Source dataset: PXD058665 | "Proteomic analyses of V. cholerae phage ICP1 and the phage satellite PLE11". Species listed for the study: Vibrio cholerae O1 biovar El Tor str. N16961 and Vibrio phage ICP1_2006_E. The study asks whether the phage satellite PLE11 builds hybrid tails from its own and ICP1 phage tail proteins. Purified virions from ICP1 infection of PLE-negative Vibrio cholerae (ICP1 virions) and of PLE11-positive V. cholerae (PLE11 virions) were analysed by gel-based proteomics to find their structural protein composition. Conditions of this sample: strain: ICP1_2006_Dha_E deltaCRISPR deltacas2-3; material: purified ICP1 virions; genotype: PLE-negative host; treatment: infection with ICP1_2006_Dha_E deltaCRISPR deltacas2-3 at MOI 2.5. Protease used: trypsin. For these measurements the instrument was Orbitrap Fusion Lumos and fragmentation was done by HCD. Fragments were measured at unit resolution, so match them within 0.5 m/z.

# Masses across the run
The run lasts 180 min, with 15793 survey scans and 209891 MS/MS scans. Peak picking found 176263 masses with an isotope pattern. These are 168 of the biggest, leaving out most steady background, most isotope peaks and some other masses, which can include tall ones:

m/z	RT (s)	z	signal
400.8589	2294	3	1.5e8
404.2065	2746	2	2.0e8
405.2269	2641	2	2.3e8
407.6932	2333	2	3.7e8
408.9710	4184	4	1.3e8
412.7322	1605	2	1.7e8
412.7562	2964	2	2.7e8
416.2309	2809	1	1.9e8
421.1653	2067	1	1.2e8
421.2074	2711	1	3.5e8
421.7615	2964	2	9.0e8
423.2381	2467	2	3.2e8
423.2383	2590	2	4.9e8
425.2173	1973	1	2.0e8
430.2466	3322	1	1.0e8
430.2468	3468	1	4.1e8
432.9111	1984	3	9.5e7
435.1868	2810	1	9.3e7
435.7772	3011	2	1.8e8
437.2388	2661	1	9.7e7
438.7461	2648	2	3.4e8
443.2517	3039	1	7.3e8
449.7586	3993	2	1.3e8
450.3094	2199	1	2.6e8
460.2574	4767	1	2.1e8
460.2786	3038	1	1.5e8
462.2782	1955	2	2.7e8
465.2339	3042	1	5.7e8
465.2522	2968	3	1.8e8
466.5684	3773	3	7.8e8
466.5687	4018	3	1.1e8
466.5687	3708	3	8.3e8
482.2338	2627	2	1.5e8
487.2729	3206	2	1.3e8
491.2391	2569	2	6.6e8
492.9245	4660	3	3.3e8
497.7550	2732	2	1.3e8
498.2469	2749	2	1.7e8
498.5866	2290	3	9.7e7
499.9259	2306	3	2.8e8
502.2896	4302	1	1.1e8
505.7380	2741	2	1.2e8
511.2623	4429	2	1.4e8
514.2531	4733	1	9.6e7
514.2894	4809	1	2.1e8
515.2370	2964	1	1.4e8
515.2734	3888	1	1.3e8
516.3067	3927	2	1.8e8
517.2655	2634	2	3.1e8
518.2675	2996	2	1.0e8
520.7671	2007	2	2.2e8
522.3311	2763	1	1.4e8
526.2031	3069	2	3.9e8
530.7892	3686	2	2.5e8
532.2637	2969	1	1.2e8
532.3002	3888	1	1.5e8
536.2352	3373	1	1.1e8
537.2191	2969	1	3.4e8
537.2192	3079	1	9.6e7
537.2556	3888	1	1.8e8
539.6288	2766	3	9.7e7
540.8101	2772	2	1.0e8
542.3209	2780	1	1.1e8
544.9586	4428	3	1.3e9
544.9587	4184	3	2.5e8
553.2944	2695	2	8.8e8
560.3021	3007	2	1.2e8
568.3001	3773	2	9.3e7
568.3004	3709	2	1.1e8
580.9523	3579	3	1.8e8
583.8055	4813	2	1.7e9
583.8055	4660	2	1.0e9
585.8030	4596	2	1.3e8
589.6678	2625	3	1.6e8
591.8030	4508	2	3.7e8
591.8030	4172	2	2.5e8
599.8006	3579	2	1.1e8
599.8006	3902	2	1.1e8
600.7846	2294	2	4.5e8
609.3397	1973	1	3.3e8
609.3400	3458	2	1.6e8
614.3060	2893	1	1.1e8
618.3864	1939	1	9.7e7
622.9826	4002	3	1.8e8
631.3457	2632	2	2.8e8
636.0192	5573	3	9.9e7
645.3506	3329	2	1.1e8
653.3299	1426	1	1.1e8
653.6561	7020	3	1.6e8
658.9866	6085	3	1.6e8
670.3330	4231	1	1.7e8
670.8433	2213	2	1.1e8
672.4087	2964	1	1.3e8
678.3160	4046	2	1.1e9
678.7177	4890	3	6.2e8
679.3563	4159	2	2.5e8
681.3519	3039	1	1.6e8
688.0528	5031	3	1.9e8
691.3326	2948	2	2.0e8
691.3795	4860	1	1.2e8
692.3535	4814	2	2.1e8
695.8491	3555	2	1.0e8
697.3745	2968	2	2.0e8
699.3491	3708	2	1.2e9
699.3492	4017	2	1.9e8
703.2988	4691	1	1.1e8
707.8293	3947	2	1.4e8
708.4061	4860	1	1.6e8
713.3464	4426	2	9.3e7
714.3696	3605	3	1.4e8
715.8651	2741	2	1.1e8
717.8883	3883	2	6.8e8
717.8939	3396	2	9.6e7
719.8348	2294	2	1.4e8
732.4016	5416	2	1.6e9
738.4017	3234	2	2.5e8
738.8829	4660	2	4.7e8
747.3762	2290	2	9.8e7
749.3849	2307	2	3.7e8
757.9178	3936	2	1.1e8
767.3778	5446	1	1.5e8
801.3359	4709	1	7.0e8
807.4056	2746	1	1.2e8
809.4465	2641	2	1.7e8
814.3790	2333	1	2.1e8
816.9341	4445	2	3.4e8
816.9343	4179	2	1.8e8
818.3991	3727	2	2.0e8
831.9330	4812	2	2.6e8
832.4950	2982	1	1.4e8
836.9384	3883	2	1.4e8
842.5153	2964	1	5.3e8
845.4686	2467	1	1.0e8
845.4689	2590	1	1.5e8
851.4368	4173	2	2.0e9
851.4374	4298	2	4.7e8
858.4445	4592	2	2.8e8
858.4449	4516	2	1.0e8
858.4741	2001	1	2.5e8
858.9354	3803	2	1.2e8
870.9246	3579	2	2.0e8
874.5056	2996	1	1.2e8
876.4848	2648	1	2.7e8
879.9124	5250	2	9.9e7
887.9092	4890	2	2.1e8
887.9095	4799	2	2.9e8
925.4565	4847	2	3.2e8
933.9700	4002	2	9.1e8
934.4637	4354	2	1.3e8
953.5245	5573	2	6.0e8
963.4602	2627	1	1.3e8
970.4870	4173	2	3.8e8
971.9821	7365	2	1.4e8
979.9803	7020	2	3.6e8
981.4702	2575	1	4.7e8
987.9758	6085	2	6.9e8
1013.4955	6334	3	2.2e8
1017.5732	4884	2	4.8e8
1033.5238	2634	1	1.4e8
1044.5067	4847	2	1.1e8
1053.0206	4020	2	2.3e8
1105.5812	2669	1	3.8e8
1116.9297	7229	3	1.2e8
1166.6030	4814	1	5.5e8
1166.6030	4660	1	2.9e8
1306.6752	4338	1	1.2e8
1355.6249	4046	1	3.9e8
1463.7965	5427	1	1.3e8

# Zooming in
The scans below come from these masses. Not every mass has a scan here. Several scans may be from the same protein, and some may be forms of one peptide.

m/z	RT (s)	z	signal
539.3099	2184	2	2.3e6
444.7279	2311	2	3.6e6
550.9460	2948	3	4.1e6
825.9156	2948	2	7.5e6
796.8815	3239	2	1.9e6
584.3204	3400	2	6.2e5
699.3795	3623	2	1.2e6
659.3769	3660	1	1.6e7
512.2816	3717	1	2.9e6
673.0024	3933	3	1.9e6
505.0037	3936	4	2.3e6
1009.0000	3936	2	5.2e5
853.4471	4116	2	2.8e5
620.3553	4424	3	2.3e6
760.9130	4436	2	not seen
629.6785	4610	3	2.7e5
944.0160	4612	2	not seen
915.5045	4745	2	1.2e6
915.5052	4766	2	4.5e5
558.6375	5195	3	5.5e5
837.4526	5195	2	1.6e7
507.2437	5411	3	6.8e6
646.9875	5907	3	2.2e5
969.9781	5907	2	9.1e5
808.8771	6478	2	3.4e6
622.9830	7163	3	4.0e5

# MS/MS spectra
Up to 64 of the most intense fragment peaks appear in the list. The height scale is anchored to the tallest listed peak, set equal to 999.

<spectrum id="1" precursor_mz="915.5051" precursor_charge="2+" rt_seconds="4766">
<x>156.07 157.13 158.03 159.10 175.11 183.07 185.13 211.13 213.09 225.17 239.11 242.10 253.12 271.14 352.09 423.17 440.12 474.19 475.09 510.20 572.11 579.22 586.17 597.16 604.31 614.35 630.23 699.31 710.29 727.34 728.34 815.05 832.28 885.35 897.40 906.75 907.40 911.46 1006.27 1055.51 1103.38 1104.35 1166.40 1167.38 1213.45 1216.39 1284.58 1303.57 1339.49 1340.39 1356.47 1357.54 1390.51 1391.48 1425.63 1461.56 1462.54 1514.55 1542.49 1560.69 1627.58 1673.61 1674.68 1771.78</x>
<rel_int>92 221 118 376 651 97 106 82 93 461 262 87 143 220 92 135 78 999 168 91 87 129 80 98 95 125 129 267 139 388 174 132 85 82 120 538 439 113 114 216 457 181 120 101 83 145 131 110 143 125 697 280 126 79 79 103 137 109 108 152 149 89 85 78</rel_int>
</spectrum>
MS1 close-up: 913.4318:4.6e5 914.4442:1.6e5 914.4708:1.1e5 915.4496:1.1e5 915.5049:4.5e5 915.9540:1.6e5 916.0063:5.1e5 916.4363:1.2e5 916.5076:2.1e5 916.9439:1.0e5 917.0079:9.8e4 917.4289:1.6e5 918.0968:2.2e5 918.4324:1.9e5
Rank 1: RIVASSLPSSGWDSVLR, 0.99
Protein: Uncharacterized protein ORF76 (ORF76, F1D198, Vibrio phage ICP1)
Labelled peaks:
159.10 → W immonium
175.11 → y1
242.10 → a2
253.12 → b2-NH3
271.14 → y2-NH3
352.09 → b3-NH3
423.17 → b4-NH3
440.12 → b4
474.19 → y4
475.09 → y4 isotope
510.20 → b5-NH3
572.11 → y5-NH3
586.17 → a6
597.16 → b6-NH3
614.35 → b6
699.31 → a7
710.29 → b7-NH3
727.34 → b7
728.34 → b7 isotope
832.28 → y7
906.75 → precursor-H2O++
907.40 → precursor-NH3++
911.46 → b9
1006.27 → y9
1055.51 → b11
1103.38 → y10
1104.35 → y10 isotope
1216.39 → y11
1303.57 → y12
1339.49 → b13-NH3
1340.39 → b13-NH3 isotope
1356.47 → b13
1357.54 → b13 isotope
1390.51 → y13
1391.48 → y13 isotope
1425.63 → b14-H2O
1461.56 → y14
1560.69 → y15

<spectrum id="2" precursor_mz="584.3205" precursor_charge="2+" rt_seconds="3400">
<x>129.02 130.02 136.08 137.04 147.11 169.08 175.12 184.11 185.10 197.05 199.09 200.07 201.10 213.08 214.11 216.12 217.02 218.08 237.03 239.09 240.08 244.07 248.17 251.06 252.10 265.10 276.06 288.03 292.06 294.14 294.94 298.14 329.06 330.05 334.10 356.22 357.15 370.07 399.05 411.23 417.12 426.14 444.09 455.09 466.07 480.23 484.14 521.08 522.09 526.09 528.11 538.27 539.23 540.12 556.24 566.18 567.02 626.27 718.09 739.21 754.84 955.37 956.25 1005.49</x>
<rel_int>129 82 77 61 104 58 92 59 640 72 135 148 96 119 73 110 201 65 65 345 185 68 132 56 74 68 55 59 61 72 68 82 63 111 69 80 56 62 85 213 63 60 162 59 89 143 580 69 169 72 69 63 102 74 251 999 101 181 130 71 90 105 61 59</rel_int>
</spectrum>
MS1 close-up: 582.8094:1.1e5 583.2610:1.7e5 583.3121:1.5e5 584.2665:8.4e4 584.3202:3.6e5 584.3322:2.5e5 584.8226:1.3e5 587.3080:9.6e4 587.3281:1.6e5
Rank 1: LVSELSQYTK, 0.99
Protein: Flagellar hook-associated protein 1 (VC_2191, Q9KQ16, Vibrio cholerae)
Labelled peaks:
129.02 → y1-H2O
136.08 → Y immonium
147.11 → y1
185.10 → a2
213.08 → b2
248.17 → y2
411.23 → y3 or b4-H2O
539.23 → y4
626.27 → y5
955.37 → y8
956.25 → y8 isotope

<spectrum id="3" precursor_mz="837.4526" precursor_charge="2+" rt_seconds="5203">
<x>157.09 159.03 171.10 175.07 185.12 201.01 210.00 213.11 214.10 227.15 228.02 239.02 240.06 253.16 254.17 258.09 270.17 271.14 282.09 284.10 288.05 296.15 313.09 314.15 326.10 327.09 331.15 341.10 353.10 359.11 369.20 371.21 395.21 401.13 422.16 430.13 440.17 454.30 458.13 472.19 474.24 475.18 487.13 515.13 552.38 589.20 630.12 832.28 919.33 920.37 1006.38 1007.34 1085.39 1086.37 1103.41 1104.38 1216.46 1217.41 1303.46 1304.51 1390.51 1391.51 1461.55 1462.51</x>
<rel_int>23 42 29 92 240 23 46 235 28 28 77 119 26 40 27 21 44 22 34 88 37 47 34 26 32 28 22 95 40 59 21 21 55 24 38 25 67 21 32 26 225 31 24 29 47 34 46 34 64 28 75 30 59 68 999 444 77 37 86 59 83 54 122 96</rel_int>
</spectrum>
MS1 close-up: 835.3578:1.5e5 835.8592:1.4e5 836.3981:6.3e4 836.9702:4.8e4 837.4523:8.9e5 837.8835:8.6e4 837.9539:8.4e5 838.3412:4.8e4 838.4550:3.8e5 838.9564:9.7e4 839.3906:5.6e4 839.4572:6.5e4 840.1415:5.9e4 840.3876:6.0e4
Compared with scan 1, the neutral mass is about 156.11 Da lighter. The peaks in common include scan 1's y4, y7, y9, y10, y11, y12, y13 and y14. Shifted by that mass: scan 1's b4 to 284.10 (b3 here), b6 to 458.13 (b5 here).
Rank 1: IVASSLPSSGWDSVLR, 0.99
Protein: Uncharacterized protein ORF76 (ORF76, F1D198, Vibrio phage ICP1)
Labelled peaks:
157.09 → y1-H2O
159.03 → W immonium
175.07 → y1
185.12 → a2
213.11 → b2
270.17 → y2-H2O
284.10 → b3
288.05 → y2
353.10 → b4-H2O
369.20 → y3-H2O
371.21 → b4
430.13 → a5
440.17 → b5-H2O
458.13 → b5
474.24 → y4
475.18 → y4 isotope
552.38 → y10++
589.20 → y5
832.28 → y7
919.33 → y8
920.37 → y8 isotope
1006.38 → y9
1007.34 → y9 isotope
1086.37 → y10-NH3
1103.41 → y10
1104.38 → y10 isotope
1216.46 → y11
1217.41 → y11 isotope
1303.46 → y12
1304.51 → y12 isotope
1390.51 → y13
1391.51 → y13 isotope
1461.55 → y14
1462.51 → y14 isotope

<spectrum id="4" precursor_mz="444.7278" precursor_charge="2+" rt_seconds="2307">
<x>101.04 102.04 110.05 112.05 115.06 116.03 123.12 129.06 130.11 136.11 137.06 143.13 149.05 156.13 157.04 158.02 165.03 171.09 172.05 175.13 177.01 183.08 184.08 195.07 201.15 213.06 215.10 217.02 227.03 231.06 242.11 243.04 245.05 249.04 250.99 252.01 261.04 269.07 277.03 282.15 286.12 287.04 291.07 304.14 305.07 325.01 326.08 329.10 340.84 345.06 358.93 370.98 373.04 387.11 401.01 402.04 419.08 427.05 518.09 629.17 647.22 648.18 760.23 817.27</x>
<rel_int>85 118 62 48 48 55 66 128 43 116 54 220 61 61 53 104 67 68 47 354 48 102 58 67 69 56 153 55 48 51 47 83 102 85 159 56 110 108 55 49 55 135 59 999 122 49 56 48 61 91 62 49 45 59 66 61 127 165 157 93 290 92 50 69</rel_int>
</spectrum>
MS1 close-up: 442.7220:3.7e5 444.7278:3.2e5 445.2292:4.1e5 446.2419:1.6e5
Rank 1: AGLEVDER, 0.99
Protein: Dihydrolipoyl dehydrogenase (lpd, Q9KPF6, Vibrio cholerae)
Labelled peaks:
101.04 → a2
129.06 → b2
158.02 → y1-NH3
175.13 → y1
242.11 → b3
286.12 → y2-H2O
287.04 → y2-NH3
304.14 → y2
419.08 → y3
518.09 → y4
629.17 → y5-H2O
647.22 → y5
648.18 → y5 isotope
817.27 → y7

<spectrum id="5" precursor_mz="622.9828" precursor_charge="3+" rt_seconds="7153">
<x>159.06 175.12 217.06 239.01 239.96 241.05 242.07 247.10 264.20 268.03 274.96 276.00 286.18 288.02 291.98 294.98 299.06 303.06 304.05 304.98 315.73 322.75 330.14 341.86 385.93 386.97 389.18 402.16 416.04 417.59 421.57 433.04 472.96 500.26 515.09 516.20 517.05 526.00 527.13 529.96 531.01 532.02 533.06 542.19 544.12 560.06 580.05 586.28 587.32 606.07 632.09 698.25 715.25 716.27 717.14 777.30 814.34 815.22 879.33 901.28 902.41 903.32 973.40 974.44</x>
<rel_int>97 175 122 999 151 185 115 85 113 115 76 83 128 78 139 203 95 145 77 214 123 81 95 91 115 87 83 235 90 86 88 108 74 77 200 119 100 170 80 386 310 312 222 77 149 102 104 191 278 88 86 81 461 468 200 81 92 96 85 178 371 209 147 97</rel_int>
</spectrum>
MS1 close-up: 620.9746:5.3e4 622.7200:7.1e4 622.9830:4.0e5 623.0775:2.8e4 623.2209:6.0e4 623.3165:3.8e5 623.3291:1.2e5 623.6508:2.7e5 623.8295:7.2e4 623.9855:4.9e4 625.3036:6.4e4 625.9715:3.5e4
Rank 1: WEDHNLTSLINPNWK, 0.20; or SLTEEDQMFVTANLIR, 0.05
Protein: Ribosomal-protein-alanine acetyltransferase (VC_1309, Q9KSE8, Vibrio cholerae), if the peptide is right
Labelled peaks under the best match:
288.02 → a2
341.86 → b5++
544.12 → y4
777.30 → b6-H2O

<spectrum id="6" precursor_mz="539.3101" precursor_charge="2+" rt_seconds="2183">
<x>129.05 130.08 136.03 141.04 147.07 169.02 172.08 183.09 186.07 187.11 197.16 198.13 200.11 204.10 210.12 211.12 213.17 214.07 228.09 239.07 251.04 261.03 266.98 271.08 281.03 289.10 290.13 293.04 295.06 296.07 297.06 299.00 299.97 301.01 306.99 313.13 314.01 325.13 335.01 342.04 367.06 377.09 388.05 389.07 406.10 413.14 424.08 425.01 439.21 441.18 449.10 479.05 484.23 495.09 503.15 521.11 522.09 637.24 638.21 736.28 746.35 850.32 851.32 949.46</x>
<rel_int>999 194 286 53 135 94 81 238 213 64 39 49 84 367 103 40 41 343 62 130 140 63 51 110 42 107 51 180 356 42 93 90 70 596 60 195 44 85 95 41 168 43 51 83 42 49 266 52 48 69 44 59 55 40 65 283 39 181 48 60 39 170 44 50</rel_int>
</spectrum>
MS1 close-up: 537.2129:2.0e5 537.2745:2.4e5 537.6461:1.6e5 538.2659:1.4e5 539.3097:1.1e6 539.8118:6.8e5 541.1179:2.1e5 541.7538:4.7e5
Rank 1: KVNVVNGYGK, 0.99
Protein: Dihydrolipoyl dehydrogenase (lpd, Q9KPF6, Vibrio cholerae)
Labelled peaks:
129.05 → y1-H2O
136.03 → Y immonium
147.07 → y1
186.07 → y2-H2O
200.11 → a2
204.10 → y2
210.12 → b2-H2O
228.09 → b2
325.13 → b3-NH3
342.04 → b3
367.06 → y3
406.10 → y4-H2O
413.14 → a4
424.08 → y4 or b4-NH3
441.18 → b4
521.11 → y5-NH3
522.09 → y5-NH3 isotope
637.24 → y6
638.21 → y6 isotope
736.28 → y7
850.32 → y8
851.32 → y8 isotope
949.46 → y9

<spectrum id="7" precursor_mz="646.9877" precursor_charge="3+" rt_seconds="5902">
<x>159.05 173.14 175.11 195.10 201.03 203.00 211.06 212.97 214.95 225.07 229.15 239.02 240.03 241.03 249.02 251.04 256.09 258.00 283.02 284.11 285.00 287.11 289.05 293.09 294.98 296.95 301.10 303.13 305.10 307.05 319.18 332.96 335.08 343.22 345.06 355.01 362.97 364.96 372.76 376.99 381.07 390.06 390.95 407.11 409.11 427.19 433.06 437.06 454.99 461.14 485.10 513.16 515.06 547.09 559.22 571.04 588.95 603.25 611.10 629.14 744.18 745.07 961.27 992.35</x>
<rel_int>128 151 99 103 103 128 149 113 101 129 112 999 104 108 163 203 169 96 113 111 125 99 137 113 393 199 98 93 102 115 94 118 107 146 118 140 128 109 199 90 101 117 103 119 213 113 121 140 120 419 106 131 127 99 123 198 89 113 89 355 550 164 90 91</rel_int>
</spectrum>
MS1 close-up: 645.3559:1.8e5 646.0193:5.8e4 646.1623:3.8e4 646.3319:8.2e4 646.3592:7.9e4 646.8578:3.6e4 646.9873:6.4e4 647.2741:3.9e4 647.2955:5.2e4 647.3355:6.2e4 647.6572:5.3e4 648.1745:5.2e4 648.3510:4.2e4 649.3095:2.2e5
Rank 1: AEGINYEVATFPWAASGR, 0.99
Protein: Dihydrolipoyl dehydrogenase (lpd, Q9KPF6, Vibrio cholerae)
Labelled peaks:
159.05 → W immonium
173.14 → a2
175.11 → y1
201.03 → b2
258.00 → b3
319.18 → y3
390.06 → y4
461.14 → y5
485.10 → b5
744.18 → y7
745.07 → y7 isotope
992.35 → y9

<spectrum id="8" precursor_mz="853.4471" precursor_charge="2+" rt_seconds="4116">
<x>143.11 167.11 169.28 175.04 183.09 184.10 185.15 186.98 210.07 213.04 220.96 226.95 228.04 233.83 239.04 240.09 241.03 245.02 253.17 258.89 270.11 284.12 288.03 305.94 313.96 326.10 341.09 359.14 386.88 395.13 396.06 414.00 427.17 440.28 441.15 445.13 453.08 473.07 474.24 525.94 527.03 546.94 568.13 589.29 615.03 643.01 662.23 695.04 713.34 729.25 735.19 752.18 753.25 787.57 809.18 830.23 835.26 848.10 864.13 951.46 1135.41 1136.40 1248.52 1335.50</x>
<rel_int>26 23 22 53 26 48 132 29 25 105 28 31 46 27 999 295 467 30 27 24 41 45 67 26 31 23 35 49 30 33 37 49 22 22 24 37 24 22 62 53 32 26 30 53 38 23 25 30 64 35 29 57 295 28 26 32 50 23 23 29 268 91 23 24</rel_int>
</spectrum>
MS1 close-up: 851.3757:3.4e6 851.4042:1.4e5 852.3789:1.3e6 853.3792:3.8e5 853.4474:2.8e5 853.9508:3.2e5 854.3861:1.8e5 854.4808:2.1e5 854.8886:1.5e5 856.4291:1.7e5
Compared with scan 3, the neutral mass is about 31.99 Da heavier. Recurring here: that scan's b2, b3, y1, y2, y4 and y5. Shifted by that mass: that scan's y8 to 951.46, y10 to 1135.41, y11 to 1248.52, y12 to 1335.50.
Rank 1: IVASSLPSSGW(diox)DSVLR, 0.85
Protein: Uncharacterized protein ORF76 (ORF76, F1D198, Vibrio phage ICP1)
Labelled peaks:
175.04 → y1
185.15 → a2
213.04 → b2
270.11 → y2-H2O
284.12 → b3
288.03 → y2
440.28 → b5-H2O
474.24 → y4
589.29 → y5
951.46 → y8
1135.41 → y10
1136.40 → y10 isotope
1248.52 → y11
1335.50 → y12

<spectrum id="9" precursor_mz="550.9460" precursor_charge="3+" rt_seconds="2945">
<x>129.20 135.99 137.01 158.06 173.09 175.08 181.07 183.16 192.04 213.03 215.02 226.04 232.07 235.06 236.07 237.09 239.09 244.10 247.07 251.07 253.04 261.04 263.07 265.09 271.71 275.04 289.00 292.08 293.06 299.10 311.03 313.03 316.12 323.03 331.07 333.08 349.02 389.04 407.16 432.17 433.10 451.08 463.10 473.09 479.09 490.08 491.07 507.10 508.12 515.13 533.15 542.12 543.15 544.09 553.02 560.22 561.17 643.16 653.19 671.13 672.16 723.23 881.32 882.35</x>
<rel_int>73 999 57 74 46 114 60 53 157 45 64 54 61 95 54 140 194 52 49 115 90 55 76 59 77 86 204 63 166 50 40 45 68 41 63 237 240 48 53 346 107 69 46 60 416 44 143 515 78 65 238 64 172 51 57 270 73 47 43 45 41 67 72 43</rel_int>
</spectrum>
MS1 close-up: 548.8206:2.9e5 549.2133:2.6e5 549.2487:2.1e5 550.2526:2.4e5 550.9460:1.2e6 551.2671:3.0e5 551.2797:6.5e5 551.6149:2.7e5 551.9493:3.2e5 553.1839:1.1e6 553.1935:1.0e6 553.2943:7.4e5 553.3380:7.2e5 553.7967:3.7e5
Rank 1: YTDKYVGTYQVTGR, 0.99
Protein: Uncharacterized protein ORF76 (ORF76, F1D198, Vibrio phage ICP1)
Labelled peaks:
135.99 → Y immonium
175.08 → y1
215.02 → y2-NH3
232.07 → y2
237.09 → a2
247.07 → b2-H2O
265.09 → b2
316.12 → y3-NH3
333.08 → y3
432.17 → y4
433.10 → y4 isotope
543.15 → y5-NH3
544.09 → y5-NH3 isotope
560.22 → y5
561.17 → y5 isotope
653.19 → b5-H2O
671.13 → b5
723.23 → y6
881.32 → y8
882.35 → y8 isotope

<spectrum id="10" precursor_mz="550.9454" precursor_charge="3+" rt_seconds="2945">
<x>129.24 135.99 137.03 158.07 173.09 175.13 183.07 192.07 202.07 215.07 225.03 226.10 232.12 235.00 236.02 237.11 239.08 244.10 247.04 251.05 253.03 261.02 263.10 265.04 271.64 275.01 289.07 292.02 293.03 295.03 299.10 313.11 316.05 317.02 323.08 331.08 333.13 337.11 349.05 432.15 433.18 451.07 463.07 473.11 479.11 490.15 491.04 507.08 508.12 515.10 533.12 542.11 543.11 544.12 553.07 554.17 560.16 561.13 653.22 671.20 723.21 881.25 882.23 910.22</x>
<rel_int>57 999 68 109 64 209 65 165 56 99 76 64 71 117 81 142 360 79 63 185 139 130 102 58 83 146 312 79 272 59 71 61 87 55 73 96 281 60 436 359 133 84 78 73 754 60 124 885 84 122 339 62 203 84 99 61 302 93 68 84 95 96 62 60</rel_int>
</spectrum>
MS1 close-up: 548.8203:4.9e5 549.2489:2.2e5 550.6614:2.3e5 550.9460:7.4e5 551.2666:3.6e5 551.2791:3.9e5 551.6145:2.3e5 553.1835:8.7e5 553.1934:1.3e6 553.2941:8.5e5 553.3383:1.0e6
The same precursor as scan 9 and at about the same time. Shared peaks include that scan's b5, y1, y2, y3, y4, y5, y6 and y8.
Rank 1: YTDKYVGTYQVTGR, 0.99
Protein: Uncharacterized protein ORF76 (ORF76, F1D198, Vibrio phage ICP1)
Labelled peaks:
135.99 → Y immonium
158.07 → y1-NH3
175.13 → y1
215.07 → y2-NH3
232.12 → y2
237.11 → a2
247.04 → b2-H2O
265.04 → b2
316.05 → y3-NH3
333.13 → y3
432.15 → y4
433.18 → y4 isotope
490.15 → b4-H2O
560.16 → y5
561.13 → y5 isotope
653.22 → b5-H2O
671.20 → b5
723.21 → y6
881.25 → y8
882.23 → y8 isotope

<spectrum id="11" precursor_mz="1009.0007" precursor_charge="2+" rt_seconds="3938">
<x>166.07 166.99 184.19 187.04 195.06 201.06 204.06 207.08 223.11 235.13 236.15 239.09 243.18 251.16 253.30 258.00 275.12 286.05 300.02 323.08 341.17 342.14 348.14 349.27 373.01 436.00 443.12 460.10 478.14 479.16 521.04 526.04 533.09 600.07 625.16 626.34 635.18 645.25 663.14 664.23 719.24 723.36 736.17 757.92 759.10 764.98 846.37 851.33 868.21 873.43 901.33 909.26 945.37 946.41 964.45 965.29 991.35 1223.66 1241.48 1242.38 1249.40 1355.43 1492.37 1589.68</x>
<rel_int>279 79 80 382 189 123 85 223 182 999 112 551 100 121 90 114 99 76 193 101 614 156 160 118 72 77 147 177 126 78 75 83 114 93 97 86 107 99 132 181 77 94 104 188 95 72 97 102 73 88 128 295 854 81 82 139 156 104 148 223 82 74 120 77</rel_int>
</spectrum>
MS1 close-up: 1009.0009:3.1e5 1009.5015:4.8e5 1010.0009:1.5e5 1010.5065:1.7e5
Rank 1: DALEPHISAETLDFHHGK, 0.99
Protein: Superoxide dismutase (VC_2045, Q9KQF3, Vibrio cholerae)
Labelled peaks:
187.04 → b2
204.06 → y2
300.02 → b3
323.08 → y3-H2O
341.17 → y3
460.10 → y4-H2O
478.14 → y4
526.04 → b5
625.16 → y5
635.18 → a6
645.25 → b6-H2O
663.14 → b6
1241.48 → y11

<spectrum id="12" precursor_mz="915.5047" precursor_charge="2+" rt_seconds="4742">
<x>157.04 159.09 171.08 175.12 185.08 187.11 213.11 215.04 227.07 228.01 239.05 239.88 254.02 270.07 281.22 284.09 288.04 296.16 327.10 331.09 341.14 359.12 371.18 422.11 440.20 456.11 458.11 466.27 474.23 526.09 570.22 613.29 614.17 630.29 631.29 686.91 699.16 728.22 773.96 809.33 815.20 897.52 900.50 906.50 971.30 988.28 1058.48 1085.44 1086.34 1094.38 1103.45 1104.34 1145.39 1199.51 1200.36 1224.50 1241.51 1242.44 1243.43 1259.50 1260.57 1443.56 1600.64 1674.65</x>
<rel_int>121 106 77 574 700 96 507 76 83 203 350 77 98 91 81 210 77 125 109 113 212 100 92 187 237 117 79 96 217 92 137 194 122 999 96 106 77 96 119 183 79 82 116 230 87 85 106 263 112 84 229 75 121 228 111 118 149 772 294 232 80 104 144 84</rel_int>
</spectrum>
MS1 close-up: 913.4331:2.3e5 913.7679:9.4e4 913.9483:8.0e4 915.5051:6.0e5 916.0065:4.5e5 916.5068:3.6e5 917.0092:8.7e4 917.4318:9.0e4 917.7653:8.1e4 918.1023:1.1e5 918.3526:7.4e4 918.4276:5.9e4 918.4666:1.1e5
Rank 1: not identified

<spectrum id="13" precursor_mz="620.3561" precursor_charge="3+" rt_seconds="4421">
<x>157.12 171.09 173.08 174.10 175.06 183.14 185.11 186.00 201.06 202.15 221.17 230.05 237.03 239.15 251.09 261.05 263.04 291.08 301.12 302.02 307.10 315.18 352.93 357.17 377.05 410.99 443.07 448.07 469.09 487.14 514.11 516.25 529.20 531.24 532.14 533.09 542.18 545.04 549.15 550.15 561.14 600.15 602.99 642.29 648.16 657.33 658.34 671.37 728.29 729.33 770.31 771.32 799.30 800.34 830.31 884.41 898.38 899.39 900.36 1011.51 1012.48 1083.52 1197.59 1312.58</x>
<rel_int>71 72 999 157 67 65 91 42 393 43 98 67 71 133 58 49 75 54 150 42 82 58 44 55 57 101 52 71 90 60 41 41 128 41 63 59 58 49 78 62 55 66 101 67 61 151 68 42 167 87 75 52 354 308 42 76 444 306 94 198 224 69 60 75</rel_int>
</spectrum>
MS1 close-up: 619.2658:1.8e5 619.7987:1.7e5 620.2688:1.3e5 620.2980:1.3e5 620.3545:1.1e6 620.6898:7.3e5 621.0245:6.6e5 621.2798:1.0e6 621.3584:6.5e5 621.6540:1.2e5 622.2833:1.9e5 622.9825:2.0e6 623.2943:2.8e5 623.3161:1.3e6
Rank 1: TVVTFDNAIVAAGSRPIK, 0.99
Protein: Dihydrolipoyl dehydrogenase (lpd, Q9KPF6, Vibrio cholerae)
Labelled peaks:
173.08 → a2
201.06 → b2
301.12 → y5++
357.17 → y3
600.15 → y5
657.33 → y6
658.34 → y6 isotope
728.29 → y7
729.33 → y7 isotope
799.30 → y8
898.38 → y9
899.39 → y9 isotope
1011.51 → y10

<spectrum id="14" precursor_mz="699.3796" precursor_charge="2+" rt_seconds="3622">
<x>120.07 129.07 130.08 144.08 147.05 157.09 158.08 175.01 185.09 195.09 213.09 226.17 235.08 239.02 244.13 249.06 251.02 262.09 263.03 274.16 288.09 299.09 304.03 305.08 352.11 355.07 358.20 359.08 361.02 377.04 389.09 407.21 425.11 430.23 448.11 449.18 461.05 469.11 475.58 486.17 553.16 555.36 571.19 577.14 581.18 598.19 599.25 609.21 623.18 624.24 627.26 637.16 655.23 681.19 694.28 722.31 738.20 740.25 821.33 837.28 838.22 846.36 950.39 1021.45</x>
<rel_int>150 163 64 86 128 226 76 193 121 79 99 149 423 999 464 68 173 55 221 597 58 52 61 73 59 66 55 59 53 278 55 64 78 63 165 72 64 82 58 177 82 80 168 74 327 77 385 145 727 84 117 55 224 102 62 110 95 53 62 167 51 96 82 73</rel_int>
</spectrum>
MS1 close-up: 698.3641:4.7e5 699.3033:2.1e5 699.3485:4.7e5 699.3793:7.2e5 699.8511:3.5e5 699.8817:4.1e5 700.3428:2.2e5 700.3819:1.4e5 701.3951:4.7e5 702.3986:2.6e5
Rank 1: ALTEHGIVFGEPK, 0.99
Protein: Dihydrolipoyl dehydrogenase (lpd, Q9KPF6, Vibrio cholerae)
Labelled peaks:
120.07 → F immonium
129.07 → y1-H2O
147.05 → y1
157.09 → a2
185.09 → b2
226.17 → y2-H2O
244.13 → y2
355.07 → y3-H2O
430.23 → y4
577.14 → y5
609.21 → b6
722.31 → b7
821.33 → b8
846.36 → y8
950.39 → b9-H2O

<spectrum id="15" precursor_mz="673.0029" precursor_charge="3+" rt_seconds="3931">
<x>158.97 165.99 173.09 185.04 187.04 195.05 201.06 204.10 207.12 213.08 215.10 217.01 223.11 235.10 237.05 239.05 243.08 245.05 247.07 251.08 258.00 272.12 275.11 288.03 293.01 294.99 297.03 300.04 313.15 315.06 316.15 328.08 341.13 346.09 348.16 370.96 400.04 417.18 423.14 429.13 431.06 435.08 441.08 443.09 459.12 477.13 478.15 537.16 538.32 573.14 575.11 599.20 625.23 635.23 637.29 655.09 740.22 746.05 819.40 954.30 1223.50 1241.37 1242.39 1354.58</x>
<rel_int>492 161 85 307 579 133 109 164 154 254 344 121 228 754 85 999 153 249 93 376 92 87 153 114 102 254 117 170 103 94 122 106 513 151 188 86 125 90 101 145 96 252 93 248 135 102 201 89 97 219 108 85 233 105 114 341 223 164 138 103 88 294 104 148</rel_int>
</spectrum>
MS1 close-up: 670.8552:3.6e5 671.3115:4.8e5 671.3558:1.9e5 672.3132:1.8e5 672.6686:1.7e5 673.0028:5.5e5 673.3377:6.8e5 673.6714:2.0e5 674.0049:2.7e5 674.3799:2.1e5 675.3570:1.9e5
Same neutral mass as scan 11, at another charge and at about the same time. Recurring here: scan 11's b2, b3, y2, y3, y4, y5 and y11.
Rank 1: DALEPHISAETLDFHHGK, 0.99
Protein: Superoxide dismutase (VC_2045, Q9KQF3, Vibrio cholerae)
Labelled peaks:
158.97 → a2
187.04 → b2
204.10 → y2
215.10 → b4++
272.12 → a3
300.04 → b3
313.15 → y5++
341.13 → y3
429.13 → b4
478.15 → y4
625.23 → y5
740.22 → y6
954.30 → y8
1223.50 → y11-H2O
1241.37 → y11
1242.39 → y11 isotope
1354.58 → y12

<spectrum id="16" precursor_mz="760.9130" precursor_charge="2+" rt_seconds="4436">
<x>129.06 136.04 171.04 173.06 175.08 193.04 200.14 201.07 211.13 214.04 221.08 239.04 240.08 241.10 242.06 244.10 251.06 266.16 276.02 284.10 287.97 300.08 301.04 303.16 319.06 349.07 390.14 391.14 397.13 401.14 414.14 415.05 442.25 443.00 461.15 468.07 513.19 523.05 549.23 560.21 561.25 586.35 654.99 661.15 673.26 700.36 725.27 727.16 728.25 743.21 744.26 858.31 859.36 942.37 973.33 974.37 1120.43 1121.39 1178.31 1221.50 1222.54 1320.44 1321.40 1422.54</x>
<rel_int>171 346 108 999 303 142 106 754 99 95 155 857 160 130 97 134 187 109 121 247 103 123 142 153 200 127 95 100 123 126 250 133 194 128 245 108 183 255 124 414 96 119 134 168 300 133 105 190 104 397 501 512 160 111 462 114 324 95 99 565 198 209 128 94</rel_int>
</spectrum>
Compared with scan 13, this peptide measures about 338.24 Da lighter. The peaks in common include scan 13's b2. Moved by the same mass: that scan's y6 to 319.06 (y3 here), y7 to 390.14 (y4 here), y8 to 461.15 (y5 here), y9 to 560.21 (y6 here), y10 to 673.26 (y7 here).
Rank 1: TVVTFDNAIVAAGSR, 0.99
Protein: Dihydrolipoyl dehydrogenase (lpd, Q9KPF6, Vibrio cholerae)
Labelled peaks:
173.06 → a2
175.08 → y1
201.07 → b2
244.10 → y2-H2O
300.08 → b3
301.04 → y3-H2O
319.06 → y3
390.14 → y4
401.14 → b4
461.15 → y5
560.21 → y6
561.25 → y6 isotope
673.26 → y7
744.26 → y8
858.31 → y9
859.36 → y9 isotope
973.33 → y10
974.37 → y10 isotope
1120.43 → y11
1121.39 → y11 isotope
1221.50 → y12
1222.54 → y12 isotope
1320.44 → y13
1321.40 → y13 isotope

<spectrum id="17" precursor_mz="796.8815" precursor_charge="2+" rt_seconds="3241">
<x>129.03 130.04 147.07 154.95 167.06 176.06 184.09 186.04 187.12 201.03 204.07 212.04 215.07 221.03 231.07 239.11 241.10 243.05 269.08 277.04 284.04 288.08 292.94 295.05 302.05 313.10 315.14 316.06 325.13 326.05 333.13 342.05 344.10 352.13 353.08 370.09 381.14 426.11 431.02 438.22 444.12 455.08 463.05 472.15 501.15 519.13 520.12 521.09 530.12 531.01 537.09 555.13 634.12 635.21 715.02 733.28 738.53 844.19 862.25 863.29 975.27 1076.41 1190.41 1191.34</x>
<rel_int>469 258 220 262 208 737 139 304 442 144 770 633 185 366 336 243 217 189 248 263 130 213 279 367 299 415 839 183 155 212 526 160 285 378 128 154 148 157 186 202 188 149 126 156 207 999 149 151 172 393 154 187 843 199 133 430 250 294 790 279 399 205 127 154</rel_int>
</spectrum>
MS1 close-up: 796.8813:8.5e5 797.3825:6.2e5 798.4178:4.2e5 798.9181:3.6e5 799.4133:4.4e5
Rank 1: FTGPNTIEVDGEEGK, 0.99
Protein: Dihydrolipoyl dehydrogenase (lpd, Q9KPF6, Vibrio cholerae)
Labelled peaks:
129.03 → y1-H2O
147.07 → y1
186.04 → y2-H2O
204.07 → y2
221.03 → a2
231.07 → b2-H2O
288.08 → b3-H2O
333.13 → y3
444.12 → y4-H2O
501.15 → y5-H2O
519.13 → y5
520.12 → y5 isotope
634.12 → y6
635.21 → y6 isotope
733.28 → y7
862.25 → y8
863.29 → y8 isotope
975.27 → y9
1076.41 → y10
1190.41 → y11

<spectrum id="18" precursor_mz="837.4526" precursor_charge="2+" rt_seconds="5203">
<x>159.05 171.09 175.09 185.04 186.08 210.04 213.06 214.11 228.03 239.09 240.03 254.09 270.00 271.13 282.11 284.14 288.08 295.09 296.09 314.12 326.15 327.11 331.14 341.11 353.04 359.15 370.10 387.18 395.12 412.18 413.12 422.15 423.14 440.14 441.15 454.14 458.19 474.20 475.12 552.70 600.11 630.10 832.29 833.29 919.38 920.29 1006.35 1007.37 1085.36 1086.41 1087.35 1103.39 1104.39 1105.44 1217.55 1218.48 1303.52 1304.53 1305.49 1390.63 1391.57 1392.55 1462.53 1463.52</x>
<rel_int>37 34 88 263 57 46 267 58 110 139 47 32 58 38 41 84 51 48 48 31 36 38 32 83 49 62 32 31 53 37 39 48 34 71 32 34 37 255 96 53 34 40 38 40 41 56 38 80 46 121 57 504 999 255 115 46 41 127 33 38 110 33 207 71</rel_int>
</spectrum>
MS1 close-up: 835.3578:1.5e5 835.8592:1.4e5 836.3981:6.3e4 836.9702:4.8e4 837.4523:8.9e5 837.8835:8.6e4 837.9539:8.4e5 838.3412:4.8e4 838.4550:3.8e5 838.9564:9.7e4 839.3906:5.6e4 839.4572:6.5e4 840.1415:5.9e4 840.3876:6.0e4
The same precursor as scan 3 and at about the same time. The peaks in common include scan 3's y2, y4, y7, y8, y9, y10, y12 and y13.
Rank 1: IVASSLPSSGWDSVLR, 0.99
Protein: Uncharacterized protein ORF76 (ORF76, F1D198, Vibrio phage ICP1)
Labelled peaks:
159.05 → W immonium
175.09 → y1
185.04 → a2
213.06 → b2
284.14 → b3
288.08 → y2
353.04 → b4-H2O
370.10 → y3-NH3
387.18 → y3
440.14 → b5-H2O
458.19 → b5
474.20 → y4
475.12 → y4 isotope
832.29 → y7
919.38 → y8
1006.35 → y9
1086.41 → y10-NH3
1087.35 → y10-NH3 isotope
1103.39 → y10
1303.52 → y12
1390.63 → y13

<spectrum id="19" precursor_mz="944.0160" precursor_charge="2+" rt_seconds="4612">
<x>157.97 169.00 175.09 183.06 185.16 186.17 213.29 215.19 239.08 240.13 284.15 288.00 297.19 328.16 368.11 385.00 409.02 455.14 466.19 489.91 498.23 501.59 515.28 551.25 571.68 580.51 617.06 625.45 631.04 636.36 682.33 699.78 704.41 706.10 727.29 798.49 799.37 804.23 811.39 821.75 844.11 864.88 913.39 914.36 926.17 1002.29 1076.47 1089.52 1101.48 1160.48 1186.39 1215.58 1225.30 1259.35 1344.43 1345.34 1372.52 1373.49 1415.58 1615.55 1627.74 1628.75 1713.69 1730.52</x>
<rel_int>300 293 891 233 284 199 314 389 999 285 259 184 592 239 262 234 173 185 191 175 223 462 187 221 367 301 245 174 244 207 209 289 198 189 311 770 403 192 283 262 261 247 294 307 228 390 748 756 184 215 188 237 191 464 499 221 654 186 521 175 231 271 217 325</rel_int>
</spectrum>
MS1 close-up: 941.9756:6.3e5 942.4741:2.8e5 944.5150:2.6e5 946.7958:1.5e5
Rank 1: SAPAQAERYDAVLVAIGR, 0.99
Protein: Dihydrolipoyl dehydrogenase (lpd, Q9KPF6, Vibrio cholerae)
Labelled peaks:
157.97 → y1-NH3
175.09 → y1
328.16 → y3-NH3
455.14 → b5
498.23 → a6 or y5-NH3
515.28 → y5
617.06 → y11++
727.29 → y7
798.49 → y8
799.37 → y8 isotope
811.39 → b8
864.88 → y16++
913.39 → y9
1076.47 → y10
1089.52 → b10
1160.48 → b11
1215.58 → y11-NH3
1259.35 → b12
1372.52 → b13
1373.49 → b13 isotope
1627.74 → a16

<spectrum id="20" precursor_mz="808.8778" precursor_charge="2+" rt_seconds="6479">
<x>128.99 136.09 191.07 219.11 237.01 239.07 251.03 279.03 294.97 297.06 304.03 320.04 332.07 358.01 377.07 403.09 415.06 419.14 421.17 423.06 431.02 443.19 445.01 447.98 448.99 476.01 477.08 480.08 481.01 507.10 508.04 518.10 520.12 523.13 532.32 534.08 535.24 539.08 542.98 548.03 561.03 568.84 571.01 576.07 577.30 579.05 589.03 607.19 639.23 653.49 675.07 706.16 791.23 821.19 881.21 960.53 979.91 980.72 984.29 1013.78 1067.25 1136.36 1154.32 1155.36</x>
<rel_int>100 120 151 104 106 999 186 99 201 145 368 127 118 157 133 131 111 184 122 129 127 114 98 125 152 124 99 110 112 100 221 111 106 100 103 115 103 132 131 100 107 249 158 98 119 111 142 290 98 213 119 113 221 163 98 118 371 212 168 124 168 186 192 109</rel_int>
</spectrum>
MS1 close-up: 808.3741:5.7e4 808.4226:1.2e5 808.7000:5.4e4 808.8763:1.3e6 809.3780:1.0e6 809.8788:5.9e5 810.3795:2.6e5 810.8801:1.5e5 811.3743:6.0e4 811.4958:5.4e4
Rank 1: no peptide assigned

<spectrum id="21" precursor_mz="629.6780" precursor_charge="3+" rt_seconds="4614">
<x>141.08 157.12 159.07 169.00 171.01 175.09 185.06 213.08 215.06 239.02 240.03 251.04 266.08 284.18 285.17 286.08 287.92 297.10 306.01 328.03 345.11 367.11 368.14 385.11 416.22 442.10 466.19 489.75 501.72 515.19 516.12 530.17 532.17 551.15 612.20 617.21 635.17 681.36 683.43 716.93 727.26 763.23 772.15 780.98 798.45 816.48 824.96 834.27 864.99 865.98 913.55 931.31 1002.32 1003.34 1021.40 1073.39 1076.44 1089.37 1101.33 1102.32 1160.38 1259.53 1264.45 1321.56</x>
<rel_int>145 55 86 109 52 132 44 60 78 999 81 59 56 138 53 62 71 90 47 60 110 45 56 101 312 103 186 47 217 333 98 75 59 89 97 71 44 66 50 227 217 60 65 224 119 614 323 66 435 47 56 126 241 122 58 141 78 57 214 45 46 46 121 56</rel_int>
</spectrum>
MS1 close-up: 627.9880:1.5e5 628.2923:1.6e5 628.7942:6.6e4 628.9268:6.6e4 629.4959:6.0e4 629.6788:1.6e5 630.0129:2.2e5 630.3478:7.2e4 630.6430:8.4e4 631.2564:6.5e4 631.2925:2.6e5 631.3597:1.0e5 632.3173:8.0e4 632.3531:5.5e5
The same neutral mass as scan 19, in a different charge state and at about the same time. The peaks in common include scan 19's b11, b12, y1, y5, y8, y9, y10 and y16++.
Rank 1: SAPAQAERYDAVLVAIGR, 0.99
Protein: Dihydrolipoyl dehydrogenase (lpd, Q9KPF6, Vibrio cholerae)
Labelled peaks:
141.08 → b2-H2O
157.12 → y1-H2O
159.07 → b2
175.09 → y1
215.06 → y2-NH3
345.11 → y3
416.22 → y4
515.19 → y5
516.12 → y5 isotope
681.36 → y12++
716.93 → y13++
727.26 → y7 or b14-H2O++
780.98 → y14++
798.45 → y8
816.48 → y15++
864.99 → y16++
913.55 → y9
1076.44 → y10
1089.37 → b10
1160.38 → b11
1259.53 → b12

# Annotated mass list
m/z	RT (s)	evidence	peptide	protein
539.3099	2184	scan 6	KVNVVNGYGK	lpd
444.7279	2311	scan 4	AGLEVDER	lpd
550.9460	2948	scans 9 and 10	YTDKYVGTYQVTGR	ORF76
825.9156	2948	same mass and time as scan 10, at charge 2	YTDKYVGTYQVTGR	ORF76
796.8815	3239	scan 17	FTGPNTIEVDGEEGK	lpd
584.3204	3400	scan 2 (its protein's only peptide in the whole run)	LVSELSQYTK	Flagellar hook-associated protein 1 (Q9KQ16) (rests on one peptide)
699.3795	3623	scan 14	ALTEHGIVFGEPK	lpd
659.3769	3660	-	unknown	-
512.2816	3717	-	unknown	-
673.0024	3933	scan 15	DALEPHISAETLDFHHGK	Superoxide dismutase (Q9KQF3)
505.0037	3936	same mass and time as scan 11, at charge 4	DALEPHISAETLDFHHGK	Superoxide dismutase (Q9KQF3)
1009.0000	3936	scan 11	DALEPHISAETLDFHHGK	Superoxide dismutase (Q9KQF3)
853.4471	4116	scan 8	IVASSLPSSGW(diox)DSVLR	ORF76
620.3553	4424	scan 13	TVVTFDNAIVAAGSRPIK	lpd
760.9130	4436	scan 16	TVVTFDNAIVAAGSR	lpd
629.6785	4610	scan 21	SAPAQAERYDAVLVAIGR	lpd
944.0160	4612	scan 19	SAPAQAERYDAVLVAIGR	lpd
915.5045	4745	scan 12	unknown	-
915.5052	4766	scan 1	RIVASSLPSSGWDSVLR	ORF76
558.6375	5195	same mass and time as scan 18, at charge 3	IVASSLPSSGWDSVLR	ORF76
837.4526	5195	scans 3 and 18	IVASSLPSSGWDSVLR	ORF76
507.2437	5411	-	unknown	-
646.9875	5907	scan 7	AEGINYEVATFPWAASGR	lpd
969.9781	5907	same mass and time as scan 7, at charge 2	AEGINYEVATFPWAASGR	lpd
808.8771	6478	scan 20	unknown	-
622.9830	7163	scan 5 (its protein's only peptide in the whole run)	WEDHNLTSLINPNWK (only a guess)	Ribosomal-protein-alanine acetyltransferase (Q9KSE8), if the peptide is right (rests on one peptide)

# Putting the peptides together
- Scans 1, 3, 8, 9, 10 and 18: 3 peptides of Uncharacterized protein ORF76 (ORF76, F1D198, Vibrio phage ICP1). These scans cover residues 303-333 of its 337 residues.
- Scans 4, 6, 7, 13, 14, 16, 17, 19 and 21: 8 peptides of Dihydrolipoyl dehydrogenase (lpd, Q9KPF6, Vibrio cholerae). These scans cover residues 68-80, 109-151, 256-273, 285-292 and 369-386 of its 475 residues.